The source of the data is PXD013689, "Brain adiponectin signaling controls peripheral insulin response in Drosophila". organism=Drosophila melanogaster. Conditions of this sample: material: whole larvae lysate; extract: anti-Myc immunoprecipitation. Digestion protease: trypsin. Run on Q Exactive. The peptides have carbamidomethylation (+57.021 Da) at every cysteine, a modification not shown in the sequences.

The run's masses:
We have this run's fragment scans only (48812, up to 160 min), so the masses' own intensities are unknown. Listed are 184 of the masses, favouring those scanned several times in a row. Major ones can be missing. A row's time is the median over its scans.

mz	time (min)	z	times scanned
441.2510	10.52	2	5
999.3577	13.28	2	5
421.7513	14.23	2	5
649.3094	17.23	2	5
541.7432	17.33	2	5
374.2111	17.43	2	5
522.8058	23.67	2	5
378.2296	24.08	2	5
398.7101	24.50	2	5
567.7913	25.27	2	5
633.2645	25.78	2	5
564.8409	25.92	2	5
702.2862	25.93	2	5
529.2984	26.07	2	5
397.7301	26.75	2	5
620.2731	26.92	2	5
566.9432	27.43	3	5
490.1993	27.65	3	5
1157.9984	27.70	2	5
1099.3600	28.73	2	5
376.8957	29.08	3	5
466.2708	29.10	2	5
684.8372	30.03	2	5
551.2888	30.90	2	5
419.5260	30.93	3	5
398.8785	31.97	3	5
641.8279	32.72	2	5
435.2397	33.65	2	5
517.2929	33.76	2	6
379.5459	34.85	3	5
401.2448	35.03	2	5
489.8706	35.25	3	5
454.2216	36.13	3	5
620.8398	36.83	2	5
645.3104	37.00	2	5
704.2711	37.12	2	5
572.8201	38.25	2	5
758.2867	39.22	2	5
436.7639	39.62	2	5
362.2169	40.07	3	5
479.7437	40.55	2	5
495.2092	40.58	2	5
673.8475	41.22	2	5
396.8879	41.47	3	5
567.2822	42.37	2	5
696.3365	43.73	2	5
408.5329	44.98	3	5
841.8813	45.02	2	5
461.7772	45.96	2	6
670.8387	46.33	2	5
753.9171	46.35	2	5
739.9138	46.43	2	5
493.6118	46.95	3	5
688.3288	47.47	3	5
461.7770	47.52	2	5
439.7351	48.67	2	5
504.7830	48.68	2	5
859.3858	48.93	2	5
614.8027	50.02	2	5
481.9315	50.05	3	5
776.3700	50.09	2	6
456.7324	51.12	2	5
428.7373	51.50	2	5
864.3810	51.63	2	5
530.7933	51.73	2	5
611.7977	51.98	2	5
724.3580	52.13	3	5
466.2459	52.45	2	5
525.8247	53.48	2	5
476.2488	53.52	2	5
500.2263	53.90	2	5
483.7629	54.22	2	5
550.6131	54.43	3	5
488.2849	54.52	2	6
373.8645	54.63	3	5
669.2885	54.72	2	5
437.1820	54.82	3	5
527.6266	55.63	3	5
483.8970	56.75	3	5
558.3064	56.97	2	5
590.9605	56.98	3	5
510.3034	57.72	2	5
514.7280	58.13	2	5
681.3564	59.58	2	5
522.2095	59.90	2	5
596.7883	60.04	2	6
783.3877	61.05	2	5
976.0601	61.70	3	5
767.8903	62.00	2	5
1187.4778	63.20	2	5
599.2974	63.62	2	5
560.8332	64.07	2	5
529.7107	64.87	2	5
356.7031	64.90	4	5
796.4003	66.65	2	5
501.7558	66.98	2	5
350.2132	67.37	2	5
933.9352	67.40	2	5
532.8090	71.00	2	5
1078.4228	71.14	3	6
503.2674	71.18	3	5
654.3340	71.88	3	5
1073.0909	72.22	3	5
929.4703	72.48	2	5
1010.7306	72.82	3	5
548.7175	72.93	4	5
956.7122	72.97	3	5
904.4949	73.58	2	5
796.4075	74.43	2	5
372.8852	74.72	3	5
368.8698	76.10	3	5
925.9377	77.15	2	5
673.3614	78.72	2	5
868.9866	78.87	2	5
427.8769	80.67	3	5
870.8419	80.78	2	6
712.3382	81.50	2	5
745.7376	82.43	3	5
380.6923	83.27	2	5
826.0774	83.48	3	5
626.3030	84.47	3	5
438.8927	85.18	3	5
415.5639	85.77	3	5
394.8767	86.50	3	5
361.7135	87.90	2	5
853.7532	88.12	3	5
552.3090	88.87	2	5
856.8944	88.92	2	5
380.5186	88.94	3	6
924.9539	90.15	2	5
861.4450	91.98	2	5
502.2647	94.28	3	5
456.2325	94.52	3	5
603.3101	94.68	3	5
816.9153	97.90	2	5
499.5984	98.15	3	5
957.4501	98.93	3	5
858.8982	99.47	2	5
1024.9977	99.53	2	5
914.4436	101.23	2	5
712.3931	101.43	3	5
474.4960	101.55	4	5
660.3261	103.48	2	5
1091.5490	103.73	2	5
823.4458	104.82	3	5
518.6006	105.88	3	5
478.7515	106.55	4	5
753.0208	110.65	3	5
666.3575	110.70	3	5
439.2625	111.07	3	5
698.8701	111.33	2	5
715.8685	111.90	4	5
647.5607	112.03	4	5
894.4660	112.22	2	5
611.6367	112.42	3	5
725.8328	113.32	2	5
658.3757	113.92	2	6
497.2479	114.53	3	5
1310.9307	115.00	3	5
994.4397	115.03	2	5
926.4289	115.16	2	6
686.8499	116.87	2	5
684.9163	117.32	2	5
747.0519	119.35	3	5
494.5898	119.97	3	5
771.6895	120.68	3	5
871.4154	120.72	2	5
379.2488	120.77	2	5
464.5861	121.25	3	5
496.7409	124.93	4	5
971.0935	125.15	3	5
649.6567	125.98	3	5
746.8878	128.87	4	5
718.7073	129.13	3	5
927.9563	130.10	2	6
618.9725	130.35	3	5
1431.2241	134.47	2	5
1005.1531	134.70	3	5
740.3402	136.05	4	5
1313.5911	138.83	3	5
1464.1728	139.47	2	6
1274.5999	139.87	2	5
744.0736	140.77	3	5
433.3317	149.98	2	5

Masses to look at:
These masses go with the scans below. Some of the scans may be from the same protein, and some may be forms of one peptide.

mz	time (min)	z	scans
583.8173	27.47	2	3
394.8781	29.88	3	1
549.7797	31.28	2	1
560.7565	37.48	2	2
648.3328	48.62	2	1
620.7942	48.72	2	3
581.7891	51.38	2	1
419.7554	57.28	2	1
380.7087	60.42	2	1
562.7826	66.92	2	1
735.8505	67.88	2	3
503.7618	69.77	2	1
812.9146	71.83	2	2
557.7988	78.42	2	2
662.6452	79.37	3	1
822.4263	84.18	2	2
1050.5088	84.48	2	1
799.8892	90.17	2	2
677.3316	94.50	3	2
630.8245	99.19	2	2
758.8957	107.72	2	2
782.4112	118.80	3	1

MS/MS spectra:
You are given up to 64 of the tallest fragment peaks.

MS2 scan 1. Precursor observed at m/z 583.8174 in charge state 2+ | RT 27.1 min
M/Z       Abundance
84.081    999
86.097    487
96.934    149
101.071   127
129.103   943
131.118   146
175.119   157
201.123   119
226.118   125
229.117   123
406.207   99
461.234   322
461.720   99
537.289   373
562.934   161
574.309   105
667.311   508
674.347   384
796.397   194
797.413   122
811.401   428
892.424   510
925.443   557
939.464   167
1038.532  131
Rank 1: KLESTAPHQR 99%
Peak labels:
84.081,imm K-NH3
86.097,imm L/I
101.071,imm Q
175.119,y1
537.289,y4
925.443,y8
1038.532,y9

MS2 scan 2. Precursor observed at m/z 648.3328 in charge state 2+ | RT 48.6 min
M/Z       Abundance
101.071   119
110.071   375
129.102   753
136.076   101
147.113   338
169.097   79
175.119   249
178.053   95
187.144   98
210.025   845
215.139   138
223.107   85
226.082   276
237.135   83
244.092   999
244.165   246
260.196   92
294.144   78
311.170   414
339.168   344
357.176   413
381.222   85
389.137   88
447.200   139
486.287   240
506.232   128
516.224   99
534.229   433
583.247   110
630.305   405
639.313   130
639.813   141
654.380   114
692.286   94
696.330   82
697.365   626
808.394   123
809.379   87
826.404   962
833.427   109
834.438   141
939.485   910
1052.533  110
Rank 1: ENIIESTQHPK 99%
Peak labels:
101.071,imm Q
110.071,imm H
129.102,y1-H2O
147.113,y1
226.082,b2-H2O
244.092,b2
244.165,y2
339.168,b3-H2O
357.176,b3
381.222,y3
639.813,precursor-NH3++
697.365,y6
808.394,y7-H2O
809.379,y7-NH3
826.404,y7
939.485,y8

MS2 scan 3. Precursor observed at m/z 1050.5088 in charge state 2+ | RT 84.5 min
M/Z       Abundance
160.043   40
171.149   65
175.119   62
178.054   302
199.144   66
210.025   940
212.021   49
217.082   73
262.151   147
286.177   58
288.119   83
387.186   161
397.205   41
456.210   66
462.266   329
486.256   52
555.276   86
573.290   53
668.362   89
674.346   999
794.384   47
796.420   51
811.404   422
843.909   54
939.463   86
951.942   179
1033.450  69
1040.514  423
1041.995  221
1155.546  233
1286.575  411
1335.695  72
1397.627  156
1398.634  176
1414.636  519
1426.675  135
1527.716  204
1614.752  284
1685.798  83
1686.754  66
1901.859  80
Rank 1: VVSEASIQMDTQHPDSISR 99%
Peak labels:
171.149,a2
175.119,y1
199.144,b2
217.082,internal-SE
262.151,y2
286.177,b3
288.119,internal-SEA
387.186,internal-VSEA
397.205,b4-H2O
462.266,y4
486.256,b5
555.276,b6-H2O
573.290,b6
668.362,b7-H2O
674.346,y6
794.384,y7-NH3
796.420,b8-H2O
811.404,y7
939.463,y8
1040.514,y9
1041.995,precursor-NH3++
1155.546,y10
1286.575,y11
1397.627,y12-NH3
1398.634,y12-NH3 M+1
1414.636,y12
1426.675,b13
1527.716,y13
1614.752,y14
1685.798,y15
1901.859,y17

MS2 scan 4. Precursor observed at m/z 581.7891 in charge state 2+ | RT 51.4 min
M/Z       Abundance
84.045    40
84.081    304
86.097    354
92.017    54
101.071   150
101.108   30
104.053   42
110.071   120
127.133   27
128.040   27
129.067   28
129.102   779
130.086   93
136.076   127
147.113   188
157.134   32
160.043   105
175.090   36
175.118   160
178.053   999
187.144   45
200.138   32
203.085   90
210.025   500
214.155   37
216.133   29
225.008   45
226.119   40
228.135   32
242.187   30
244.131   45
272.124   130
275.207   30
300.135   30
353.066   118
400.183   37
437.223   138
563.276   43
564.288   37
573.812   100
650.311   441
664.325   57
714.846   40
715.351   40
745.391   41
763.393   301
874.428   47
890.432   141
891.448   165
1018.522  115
Rank 1: DGVQISSTAER 99%
Peak labels:
84.045,imm E-H2O
86.097,imm L/I
101.071,imm Q
175.118,y1
244.131,a3
272.124,b3
400.183,b4
437.223,y8-H2O++
563.276,y5
650.311,y6
745.391,y7-H2O
763.393,y7
874.428,y8-NH3
891.448,y8

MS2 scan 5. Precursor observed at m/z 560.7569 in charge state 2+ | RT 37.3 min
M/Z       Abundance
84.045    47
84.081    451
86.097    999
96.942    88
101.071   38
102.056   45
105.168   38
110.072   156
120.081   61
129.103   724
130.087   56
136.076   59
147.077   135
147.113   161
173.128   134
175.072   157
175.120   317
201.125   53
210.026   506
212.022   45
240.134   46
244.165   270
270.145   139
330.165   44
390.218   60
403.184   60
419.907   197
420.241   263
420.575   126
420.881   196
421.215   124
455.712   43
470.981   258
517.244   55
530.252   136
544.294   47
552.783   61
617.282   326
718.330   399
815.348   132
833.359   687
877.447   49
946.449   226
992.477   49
Rank 1: SSIDTSSMHR 99%
Peak labels:
86.097,imm L/I
110.072,imm H
147.077,a2
173.128,internal-SI-CO
175.072,b2
175.120,y1
201.125,internal-SI
270.145,b3-H2O
330.165,internal-IDT
403.184,b4
517.244,y9++
530.252,y4
617.282,y5
718.330,y6
815.348,y7-H2O
833.359,y7
946.449,y8

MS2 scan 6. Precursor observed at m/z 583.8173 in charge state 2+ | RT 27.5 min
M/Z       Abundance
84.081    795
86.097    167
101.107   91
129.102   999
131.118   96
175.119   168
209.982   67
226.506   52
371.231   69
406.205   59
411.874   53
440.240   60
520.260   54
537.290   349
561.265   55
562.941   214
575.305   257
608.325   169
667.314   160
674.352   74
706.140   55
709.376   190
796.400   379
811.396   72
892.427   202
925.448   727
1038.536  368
The same precursor as scan 1 and at about the same time. Shared peaks include scan 1's y1, y4, y8 and y9.
Rank 1: KLESTAPHQR 99%
Peak labels:
84.081,imm K-NH3
86.097,imm L/I
101.107,a1
175.119,y1
371.231,b3
440.240,y3
520.260,y4-NH3
537.290,y4
575.305,precursor-NH3++
608.325,y5
709.376,y6
796.400,y7
925.448,y8
1038.536,y9

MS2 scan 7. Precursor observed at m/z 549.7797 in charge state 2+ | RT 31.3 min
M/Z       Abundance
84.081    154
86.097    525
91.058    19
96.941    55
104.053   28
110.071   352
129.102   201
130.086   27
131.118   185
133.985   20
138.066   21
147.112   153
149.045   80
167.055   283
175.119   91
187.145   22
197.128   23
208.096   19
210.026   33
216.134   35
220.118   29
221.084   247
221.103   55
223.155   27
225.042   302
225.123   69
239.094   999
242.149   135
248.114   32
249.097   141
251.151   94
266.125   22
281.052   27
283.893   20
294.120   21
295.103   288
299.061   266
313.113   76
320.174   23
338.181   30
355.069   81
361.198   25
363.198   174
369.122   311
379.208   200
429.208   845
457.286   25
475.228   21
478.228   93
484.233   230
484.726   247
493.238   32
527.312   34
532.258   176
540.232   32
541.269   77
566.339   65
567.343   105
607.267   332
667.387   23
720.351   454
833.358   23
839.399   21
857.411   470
Rank 1: IQHLEDTSR 99%
Peak labels:
86.097,imm L/I
110.071,imm H
175.119,y1
223.155,internal-HL-CO
225.123,b2-NH3
242.149,b2
251.151,internal-HL
266.125,internal-QH
361.198,b3-H2O
363.198,y3
379.208,b3
429.208,y7++
478.228,y4
484.233,y8-H2O++
484.726,y8-NH3++
493.238,y8++
541.269,precursor-NH3++
607.267,y5
720.351,y6
839.399,y7-H2O
857.411,y7

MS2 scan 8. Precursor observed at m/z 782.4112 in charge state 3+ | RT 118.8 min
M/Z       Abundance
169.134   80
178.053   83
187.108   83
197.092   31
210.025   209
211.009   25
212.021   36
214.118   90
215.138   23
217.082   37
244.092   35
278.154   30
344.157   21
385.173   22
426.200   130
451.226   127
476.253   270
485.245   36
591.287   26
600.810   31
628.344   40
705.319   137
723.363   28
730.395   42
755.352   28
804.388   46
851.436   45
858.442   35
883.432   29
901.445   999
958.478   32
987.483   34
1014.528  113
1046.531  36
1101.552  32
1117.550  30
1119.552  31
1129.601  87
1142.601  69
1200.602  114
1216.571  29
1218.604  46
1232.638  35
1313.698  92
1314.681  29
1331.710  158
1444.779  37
Rank 1: VNEGAPVHLEATLIPVNDPTMK 99%
Peak labels:
197.092,b2-NH3
214.118,b2
215.138,internal-TL
244.092,internal-NE
278.154,y2
344.157,y6-H2O++
426.200,internal-PVND
451.226,y8++
476.253,y4
591.287,y5
600.810,b12-H2O++
705.319,y6
804.388,b8
883.432,y8-H2O
901.445,y8
1014.528,y9
1046.531,b10
1117.550,b11
1200.602,b12-H2O
1218.604,b12
1313.698,b13-H2O
1314.681,b13-NH3
1331.710,b13
1444.779,b14

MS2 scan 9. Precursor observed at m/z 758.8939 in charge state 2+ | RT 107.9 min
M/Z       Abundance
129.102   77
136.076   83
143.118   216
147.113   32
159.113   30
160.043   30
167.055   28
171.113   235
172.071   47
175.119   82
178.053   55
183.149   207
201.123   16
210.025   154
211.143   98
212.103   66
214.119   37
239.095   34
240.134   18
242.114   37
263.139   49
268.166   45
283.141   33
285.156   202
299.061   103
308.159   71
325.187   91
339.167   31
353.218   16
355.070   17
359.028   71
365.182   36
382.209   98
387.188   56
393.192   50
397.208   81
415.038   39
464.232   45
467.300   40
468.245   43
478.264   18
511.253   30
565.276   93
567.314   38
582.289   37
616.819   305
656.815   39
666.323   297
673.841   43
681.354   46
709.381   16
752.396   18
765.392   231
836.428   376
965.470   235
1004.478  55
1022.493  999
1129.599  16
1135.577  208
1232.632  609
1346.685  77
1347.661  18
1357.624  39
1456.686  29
Rank 1: AVNPLGEAVTTASMR 99%
Peak labels:
143.118,a2
171.113,b2
175.119,y1
183.149,internal-PL-CO
201.123,internal-VT
211.143,internal-PL
212.103,internal-NP
214.119,internal-VN
268.166,internal-PLG
285.156,b3
325.187,internal-NPL
365.182,b4-NH3
382.209,b4
393.192,y3
397.208,internal-PLGE
464.232,y4
468.245,internal-PLGEA
478.264,b5-NH3
565.276,y5
567.314,internal-PLGEAV
616.819,y12++
666.323,y6
673.841,y13++
681.354,b7
752.396,b8
765.392,y7
836.428,y8
965.470,y9
1004.478,y10-H2O
1022.493,y10
1135.577,y11
1232.632,y12
1346.685,y13

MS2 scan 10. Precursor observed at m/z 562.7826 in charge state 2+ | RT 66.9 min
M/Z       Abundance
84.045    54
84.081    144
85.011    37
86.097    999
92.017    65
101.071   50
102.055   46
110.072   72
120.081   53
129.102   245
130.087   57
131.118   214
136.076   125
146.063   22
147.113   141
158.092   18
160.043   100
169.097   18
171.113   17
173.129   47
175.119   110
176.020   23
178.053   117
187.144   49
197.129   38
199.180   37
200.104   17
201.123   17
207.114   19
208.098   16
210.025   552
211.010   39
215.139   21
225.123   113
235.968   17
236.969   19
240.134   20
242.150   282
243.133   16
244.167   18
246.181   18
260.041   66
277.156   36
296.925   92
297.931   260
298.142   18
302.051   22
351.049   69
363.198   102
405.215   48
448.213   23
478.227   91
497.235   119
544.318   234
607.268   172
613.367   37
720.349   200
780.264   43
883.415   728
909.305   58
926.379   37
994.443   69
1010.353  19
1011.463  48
Rank 1: IQYLEDSTR 99%
Peak labels:
84.045,imm E-H2O
86.097,imm L/I
101.071,imm Q
102.055,imm E
136.076,imm Y
158.092,y1-NH3
175.119,y1
215.139,internal-LE-CO
225.123,b2-NH3
242.150,b2
243.133,internal-LE
277.156,internal-YL
363.198,y3
405.215,b3
478.227,y4
497.235,y8-H2O++
607.268,y5
720.349,y6
883.415,y7
994.443,y8-NH3
1011.463,y8

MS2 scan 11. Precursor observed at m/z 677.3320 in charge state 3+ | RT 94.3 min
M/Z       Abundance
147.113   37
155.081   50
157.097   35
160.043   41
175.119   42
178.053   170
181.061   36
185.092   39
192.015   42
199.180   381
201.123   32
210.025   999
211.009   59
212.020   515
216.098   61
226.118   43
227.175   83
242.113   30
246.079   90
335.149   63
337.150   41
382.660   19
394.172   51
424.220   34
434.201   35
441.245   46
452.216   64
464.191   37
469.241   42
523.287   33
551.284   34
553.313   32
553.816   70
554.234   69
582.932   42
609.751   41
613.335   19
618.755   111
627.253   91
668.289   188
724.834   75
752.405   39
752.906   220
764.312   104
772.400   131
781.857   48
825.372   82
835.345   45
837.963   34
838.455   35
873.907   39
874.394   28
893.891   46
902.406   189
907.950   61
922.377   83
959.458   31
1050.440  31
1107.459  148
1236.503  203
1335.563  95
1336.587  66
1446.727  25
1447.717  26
Rank 1: LIGPSNLVEGQSAHYECR 99%
Peak labels:
175.119,y1
199.180,a2
227.175,b2
242.113,internal-GPS
335.149,y2
382.660,y5++
464.191,y3
554.234,y9++
582.932,y15+++
609.751,y10-H2O++
618.755,y10++
627.253,y4
668.289,y11++
724.834,y12++
764.312,y5
781.857,y13++
825.372,y14++
835.345,y6
893.891,y16-NH3++
902.406,y16++
922.377,y7
1050.440,y8
1107.459,y9
1236.503,y10
1335.563,y11

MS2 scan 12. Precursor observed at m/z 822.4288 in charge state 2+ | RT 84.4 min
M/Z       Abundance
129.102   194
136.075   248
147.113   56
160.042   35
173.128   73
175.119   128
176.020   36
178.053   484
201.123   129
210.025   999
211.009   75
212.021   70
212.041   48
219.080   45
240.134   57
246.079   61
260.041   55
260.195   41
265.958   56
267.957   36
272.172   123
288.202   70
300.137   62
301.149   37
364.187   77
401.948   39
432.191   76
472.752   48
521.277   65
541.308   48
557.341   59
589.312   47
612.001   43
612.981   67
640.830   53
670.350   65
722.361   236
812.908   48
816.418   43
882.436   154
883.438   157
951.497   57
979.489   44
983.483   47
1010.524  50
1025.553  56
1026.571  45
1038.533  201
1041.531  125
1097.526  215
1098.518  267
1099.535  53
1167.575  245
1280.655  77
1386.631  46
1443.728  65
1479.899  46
Rank 1: SIYLESQHETALPR 90%
Peak labels:
136.075,imm Y
173.128,a2
175.119,y1
201.123,b2
272.172,y2
364.187,b3
557.341,y5
640.830,y11++
722.361,y12++
951.497,y8
1038.533,y9
1167.575,y10
1280.655,y11
1443.728,y12

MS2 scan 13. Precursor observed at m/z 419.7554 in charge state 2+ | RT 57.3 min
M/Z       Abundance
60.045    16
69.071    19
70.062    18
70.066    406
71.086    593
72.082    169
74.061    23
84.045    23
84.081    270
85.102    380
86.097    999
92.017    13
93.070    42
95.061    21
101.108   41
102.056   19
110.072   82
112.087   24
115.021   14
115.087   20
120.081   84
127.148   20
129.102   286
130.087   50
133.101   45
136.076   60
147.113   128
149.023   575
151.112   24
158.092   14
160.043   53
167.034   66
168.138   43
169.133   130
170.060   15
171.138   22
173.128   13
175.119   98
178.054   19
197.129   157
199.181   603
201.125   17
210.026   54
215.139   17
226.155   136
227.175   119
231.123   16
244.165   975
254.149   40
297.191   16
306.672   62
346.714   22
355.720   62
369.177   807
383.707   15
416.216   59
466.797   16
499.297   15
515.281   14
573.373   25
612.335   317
Rank 1: LIPVGDPK 98%
Peak labels:
70.066,imm P
72.082,imm V
84.081,imm K-NH3
86.097,imm L/I
101.108,imm K
129.102,y1-H2O
130.087,y1-NH3
147.113,y1
169.133,internal-PV-CO
197.129,internal-PV
199.181,a2
226.155,y2-H2O
227.175,b2
244.165,y2
254.149,internal-PVG
306.672,y6++
369.177,internal-PVGD
416.216,y4
515.281,y5
612.335,y6

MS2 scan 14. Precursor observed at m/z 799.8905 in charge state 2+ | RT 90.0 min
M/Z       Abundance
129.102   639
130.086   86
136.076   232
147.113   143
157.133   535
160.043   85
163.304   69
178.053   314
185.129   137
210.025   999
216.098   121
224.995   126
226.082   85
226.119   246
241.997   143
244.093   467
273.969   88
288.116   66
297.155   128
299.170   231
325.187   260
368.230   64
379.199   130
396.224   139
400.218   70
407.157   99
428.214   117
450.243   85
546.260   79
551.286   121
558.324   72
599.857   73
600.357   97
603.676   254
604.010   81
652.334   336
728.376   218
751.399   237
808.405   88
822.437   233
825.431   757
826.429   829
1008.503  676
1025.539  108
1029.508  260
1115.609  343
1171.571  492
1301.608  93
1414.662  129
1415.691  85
Rank 1: AINEYGEAVTTATMK 99%
Peak labels:
129.102,y1-H2O
130.086,y1-NH3
136.076,imm Y
147.113,y1
157.133,a2
185.129,b2
299.170,b3
379.199,y3
400.218,a4
407.157,internal-NEY
428.214,b4
450.243,y4
551.286,y5
652.334,y6
751.399,y7
822.437,y8
1008.503,y10
1171.571,y11
1414.662,y13

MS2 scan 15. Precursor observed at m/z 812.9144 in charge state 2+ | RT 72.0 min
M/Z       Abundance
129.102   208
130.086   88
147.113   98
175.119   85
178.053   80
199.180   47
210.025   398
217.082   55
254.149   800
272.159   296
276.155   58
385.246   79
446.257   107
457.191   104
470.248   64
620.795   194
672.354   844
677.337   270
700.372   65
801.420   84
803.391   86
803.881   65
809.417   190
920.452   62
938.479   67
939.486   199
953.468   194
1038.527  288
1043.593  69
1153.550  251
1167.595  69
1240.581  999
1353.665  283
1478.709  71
Rank 1: GTIISDTQHPEGLEK 99%
Peak labels:
129.102,y1-H2O
130.086,y1-NH3
147.113,y1
217.082,internal-DT
254.149,b3-H2O
272.159,b3
276.155,y2
385.246,b4
446.257,y4
620.795,y11++
672.354,y6
677.337,y12++
809.417,y7
920.452,y8-NH3
953.468,b9
1038.527,y9
1153.550,y10
1240.581,y11
1353.665,y12
1478.709,b14

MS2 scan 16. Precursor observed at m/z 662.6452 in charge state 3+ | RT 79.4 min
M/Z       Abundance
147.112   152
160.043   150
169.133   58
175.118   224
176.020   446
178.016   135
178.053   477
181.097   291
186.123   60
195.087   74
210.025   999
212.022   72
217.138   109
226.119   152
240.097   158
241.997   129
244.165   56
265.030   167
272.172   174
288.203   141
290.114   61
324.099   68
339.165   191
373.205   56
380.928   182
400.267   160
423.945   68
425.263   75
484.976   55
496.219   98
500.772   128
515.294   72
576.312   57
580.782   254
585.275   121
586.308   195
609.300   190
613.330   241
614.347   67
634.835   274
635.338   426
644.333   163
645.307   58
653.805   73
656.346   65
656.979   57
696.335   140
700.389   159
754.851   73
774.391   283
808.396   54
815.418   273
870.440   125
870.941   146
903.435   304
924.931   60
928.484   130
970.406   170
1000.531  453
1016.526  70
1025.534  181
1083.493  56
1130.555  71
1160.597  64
Rank 1: HGTAEISCNLECVDKPR 99%
Peak labels:
175.118,y1
195.087,b2
272.172,y2
400.267,y3
496.219,b5
515.294,y4
609.300,b6
656.979,precursor-NH3+++
696.335,b7
774.391,y6
903.435,y7
924.931,y16++
970.406,b9
1016.526,y8
1083.493,b10
1130.555,y9

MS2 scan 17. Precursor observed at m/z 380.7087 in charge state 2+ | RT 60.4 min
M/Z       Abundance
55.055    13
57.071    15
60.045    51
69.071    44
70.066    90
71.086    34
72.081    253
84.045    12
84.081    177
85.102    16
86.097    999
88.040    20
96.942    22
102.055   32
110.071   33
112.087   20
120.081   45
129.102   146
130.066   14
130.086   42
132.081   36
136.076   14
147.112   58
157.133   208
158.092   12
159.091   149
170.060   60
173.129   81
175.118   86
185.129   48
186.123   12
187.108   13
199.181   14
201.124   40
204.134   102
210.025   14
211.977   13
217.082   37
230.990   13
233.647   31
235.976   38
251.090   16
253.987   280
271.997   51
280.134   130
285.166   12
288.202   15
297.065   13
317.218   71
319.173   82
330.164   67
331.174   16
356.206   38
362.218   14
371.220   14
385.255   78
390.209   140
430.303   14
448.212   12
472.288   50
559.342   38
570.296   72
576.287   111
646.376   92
Rank 1: ALWAGSR 85%
Peak labels:
60.045,imm S
86.097,imm L/I
112.087,imm R-NH3
157.133,a2
158.092,y1-NH3
159.091,imm W
175.118,y1
185.129,b2
280.134,y5-NH3++
319.173,y3
390.209,y4
576.287,y5

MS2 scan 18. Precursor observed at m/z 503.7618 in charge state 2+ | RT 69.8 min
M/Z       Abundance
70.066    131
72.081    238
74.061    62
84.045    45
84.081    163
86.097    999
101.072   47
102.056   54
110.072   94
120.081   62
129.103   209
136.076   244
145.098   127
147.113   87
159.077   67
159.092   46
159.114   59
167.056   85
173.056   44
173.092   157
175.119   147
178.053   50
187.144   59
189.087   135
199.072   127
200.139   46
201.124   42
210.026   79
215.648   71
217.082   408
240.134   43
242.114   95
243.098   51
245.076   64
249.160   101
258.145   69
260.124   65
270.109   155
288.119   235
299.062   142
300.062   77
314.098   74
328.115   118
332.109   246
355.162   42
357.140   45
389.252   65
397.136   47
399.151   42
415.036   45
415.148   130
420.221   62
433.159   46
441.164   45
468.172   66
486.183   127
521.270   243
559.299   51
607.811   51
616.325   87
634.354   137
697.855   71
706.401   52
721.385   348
Rank 1: N(deam)GISLTTGSR 98%
Peak labels:
74.061,imm T
86.097,imm L/I
173.056,b2
175.119,y1
242.114,internal-TTG-H2O
258.145,a3
260.124,internal-TTG
355.162,b4-H2O
420.221,y4
521.270,y5
634.354,y6
721.385,y7

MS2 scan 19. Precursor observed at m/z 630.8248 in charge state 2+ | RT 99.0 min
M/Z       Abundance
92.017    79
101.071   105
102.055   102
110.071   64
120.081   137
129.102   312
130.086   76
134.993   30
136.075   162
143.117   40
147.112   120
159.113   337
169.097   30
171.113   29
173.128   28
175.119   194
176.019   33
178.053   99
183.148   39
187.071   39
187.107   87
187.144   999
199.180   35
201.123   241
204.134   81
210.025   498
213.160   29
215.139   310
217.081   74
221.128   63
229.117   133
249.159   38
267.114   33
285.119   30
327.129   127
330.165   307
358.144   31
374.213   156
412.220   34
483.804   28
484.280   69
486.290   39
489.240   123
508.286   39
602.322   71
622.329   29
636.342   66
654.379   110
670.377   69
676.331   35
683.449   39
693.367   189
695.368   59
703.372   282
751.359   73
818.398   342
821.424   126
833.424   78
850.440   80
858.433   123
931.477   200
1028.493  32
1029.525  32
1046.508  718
Rank 1: TLDLDTLDAQR 99%
Peak labels:
101.071,imm Q
175.119,y1
187.071,internal-DA
187.144,a2
201.123,internal-LD-CO
215.139,b2
217.081,internal-DT
229.117,internal-LD
330.165,b3
374.213,y3
489.240,y4
602.322,y5
703.372,y6
818.398,y7
931.477,y8
1028.493,y9-H2O
1046.508,y9

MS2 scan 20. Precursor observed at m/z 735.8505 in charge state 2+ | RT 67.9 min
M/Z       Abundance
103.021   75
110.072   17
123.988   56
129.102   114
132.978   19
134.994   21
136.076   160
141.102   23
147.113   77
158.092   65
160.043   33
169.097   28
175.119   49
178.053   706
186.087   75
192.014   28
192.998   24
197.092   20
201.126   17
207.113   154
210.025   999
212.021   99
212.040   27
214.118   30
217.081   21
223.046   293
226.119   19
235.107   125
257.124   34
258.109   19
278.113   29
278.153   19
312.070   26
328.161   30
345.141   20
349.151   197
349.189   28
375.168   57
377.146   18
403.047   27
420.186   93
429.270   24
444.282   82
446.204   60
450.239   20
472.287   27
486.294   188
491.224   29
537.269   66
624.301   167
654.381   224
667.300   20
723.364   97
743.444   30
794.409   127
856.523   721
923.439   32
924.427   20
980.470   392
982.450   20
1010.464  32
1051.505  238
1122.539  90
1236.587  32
Rank 1: AYNAAGEAVSSTAMK 99%
Peak labels:
129.102,y1-H2O
136.076,imm Y
147.113,y1
207.113,a2
235.107,b2
257.124,internal-NAA
258.109,internal-AGE
278.153,y2
349.151,b3
349.189,y3
420.186,b4
450.239,y4
491.224,b5
537.269,y5
624.301,y6
723.364,y7
794.409,y8
923.439,y9
980.470,y10
1051.505,y11
1122.539,y12
1236.587,y13

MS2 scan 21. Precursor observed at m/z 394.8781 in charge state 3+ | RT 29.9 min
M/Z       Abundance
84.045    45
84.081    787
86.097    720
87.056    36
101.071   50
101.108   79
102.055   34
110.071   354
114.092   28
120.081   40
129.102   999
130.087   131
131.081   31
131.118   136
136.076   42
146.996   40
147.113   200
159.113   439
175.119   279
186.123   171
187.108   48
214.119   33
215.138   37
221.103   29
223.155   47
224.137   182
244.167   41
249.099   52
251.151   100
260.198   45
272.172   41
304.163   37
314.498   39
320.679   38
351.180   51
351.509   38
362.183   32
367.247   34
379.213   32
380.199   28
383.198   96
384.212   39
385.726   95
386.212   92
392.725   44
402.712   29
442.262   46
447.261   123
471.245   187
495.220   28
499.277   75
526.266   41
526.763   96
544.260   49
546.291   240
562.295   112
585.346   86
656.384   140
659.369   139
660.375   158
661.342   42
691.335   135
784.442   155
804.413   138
Rank 1: LQHLEDGSKR 99%
Peak labels:
84.045,imm E-H2O
84.081,imm K-NH3
86.097,imm L/I
101.071,imm Q
101.108,imm K
102.055,imm E
110.071,imm H
175.119,y1
224.137,y4++
314.498,y8+++
362.183,b3-NH3
379.213,b3
402.712,y7++
447.261,y4
471.245,y8++
495.220,internal-HLED
526.266,y9-H2O++
526.763,y9-NH3++
562.295,y5
691.335,y6
804.413,y7
Likely interfering peptide: SVNVQAAKPNR, 3+, precursor 395.22. Ions: b2 187.108, y3 386.212, y5 585.346, y6 656.384, y7 784.442

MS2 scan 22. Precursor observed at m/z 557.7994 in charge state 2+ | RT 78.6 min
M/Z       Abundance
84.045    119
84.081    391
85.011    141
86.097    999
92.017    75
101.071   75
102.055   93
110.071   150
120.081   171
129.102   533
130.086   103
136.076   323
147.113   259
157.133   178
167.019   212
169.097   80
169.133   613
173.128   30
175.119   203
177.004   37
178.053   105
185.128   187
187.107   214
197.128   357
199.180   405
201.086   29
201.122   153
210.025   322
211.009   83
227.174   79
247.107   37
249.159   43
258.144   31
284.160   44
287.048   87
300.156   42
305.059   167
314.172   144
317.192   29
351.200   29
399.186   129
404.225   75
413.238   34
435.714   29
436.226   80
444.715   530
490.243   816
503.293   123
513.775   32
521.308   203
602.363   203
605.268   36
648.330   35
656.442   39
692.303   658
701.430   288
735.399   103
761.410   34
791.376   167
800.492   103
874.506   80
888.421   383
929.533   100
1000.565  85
Rank 1: LIPVSDPSMR 99%
Peak labels:
86.097,imm L/I
175.119,y1
199.180,a2
227.174,b2
284.160,internal-PVS
399.186,internal-PVSD
435.714,y8-H2O++
444.715,y8++
490.243,y4
605.268,y5
692.303,y6
791.376,y7
888.421,y8

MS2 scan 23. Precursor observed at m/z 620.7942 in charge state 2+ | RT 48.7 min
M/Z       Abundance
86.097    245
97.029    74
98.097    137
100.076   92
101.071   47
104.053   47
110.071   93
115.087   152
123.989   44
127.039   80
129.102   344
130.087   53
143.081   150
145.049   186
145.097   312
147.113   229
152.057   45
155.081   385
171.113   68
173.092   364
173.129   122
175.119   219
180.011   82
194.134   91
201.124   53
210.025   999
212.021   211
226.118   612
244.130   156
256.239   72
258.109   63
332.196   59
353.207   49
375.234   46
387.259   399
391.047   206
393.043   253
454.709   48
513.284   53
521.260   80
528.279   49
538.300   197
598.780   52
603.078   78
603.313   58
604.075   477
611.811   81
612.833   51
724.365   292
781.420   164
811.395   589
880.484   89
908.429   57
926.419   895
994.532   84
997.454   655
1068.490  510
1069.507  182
Rank 1: ATAADSGEYTVR 99%
Peak labels:
115.087,internal-AA-CO
143.081,internal-AA
145.097,a2
155.081,b2-H2O
173.092,b2
173.129,internal-TV-CO
175.119,y1
201.124,internal-TV
226.118,b3-H2O
244.130,b3
258.109,internal-AAD
375.234,y3
454.709,y8-H2O++
538.300,y4
724.365,y6
811.395,y7
908.429,y8-H2O
926.419,y8
997.454,y9
1068.490,y10

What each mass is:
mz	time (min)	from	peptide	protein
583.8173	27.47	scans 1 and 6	KLESTAPHQR	sls
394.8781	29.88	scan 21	LQHLEDGSKR	sls
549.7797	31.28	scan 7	IQHLEDTSR	sls
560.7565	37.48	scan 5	SSIDTSSMHR	sls
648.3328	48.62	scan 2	ENIIESTQHPK	sls
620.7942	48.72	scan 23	ATAADSGEYTVR	sls
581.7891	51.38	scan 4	DGVQISSTAER	sls
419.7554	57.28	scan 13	LIPVGDPK	sls
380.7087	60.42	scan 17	ALWAGSR	sls
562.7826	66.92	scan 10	IQYLEDSTR	sls
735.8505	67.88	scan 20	AYNAAGEAVSSTAMK	sls
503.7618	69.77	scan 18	N(deam)GISLTTGSR	sls
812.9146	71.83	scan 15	GTIISDTQHPEGLEK	sls
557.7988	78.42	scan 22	LIPVSDPSMR	sls
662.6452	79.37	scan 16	HGTAEISCNLECVDKPR	sls
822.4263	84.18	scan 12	SIYLESQHETALPR	sls
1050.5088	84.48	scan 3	VVSEASIQMDTQHPDSISR	sls
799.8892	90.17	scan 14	AINEYGEAVTTATMK	sls
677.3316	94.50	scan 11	LIGPSNLVEGQSAHYECR	sls
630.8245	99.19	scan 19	TLDLDTLDAQR	sls
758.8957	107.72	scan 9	AVNPLGEAVTTASMR	sls
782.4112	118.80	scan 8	VNEGAPVHLEATLIPVNDPTMK	sls

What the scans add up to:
- Scans 1, 2, 3, 4, 5, 6, 7, 8, 9, 10, 11, 12, 13, 14, 15, 16, 17, 18, 19, 20, 21, 22 and 23: 22 peptides of Titin (sls, Q9I7U4). These scans cover residues 507-517, 1120-1129, 1223-1234, 1401-1409, 1581-1590, 1654-1677, 1714-1721, 1830-1847, 1935-1943, 1969-1990, 2054-2064, 2318-2332, 2335-2344, 2433-2466, 2565-2579, 2661-2670, 2988-2998, 3110-3126, 3478-3492 and 3580-3586 of its 18141 residues.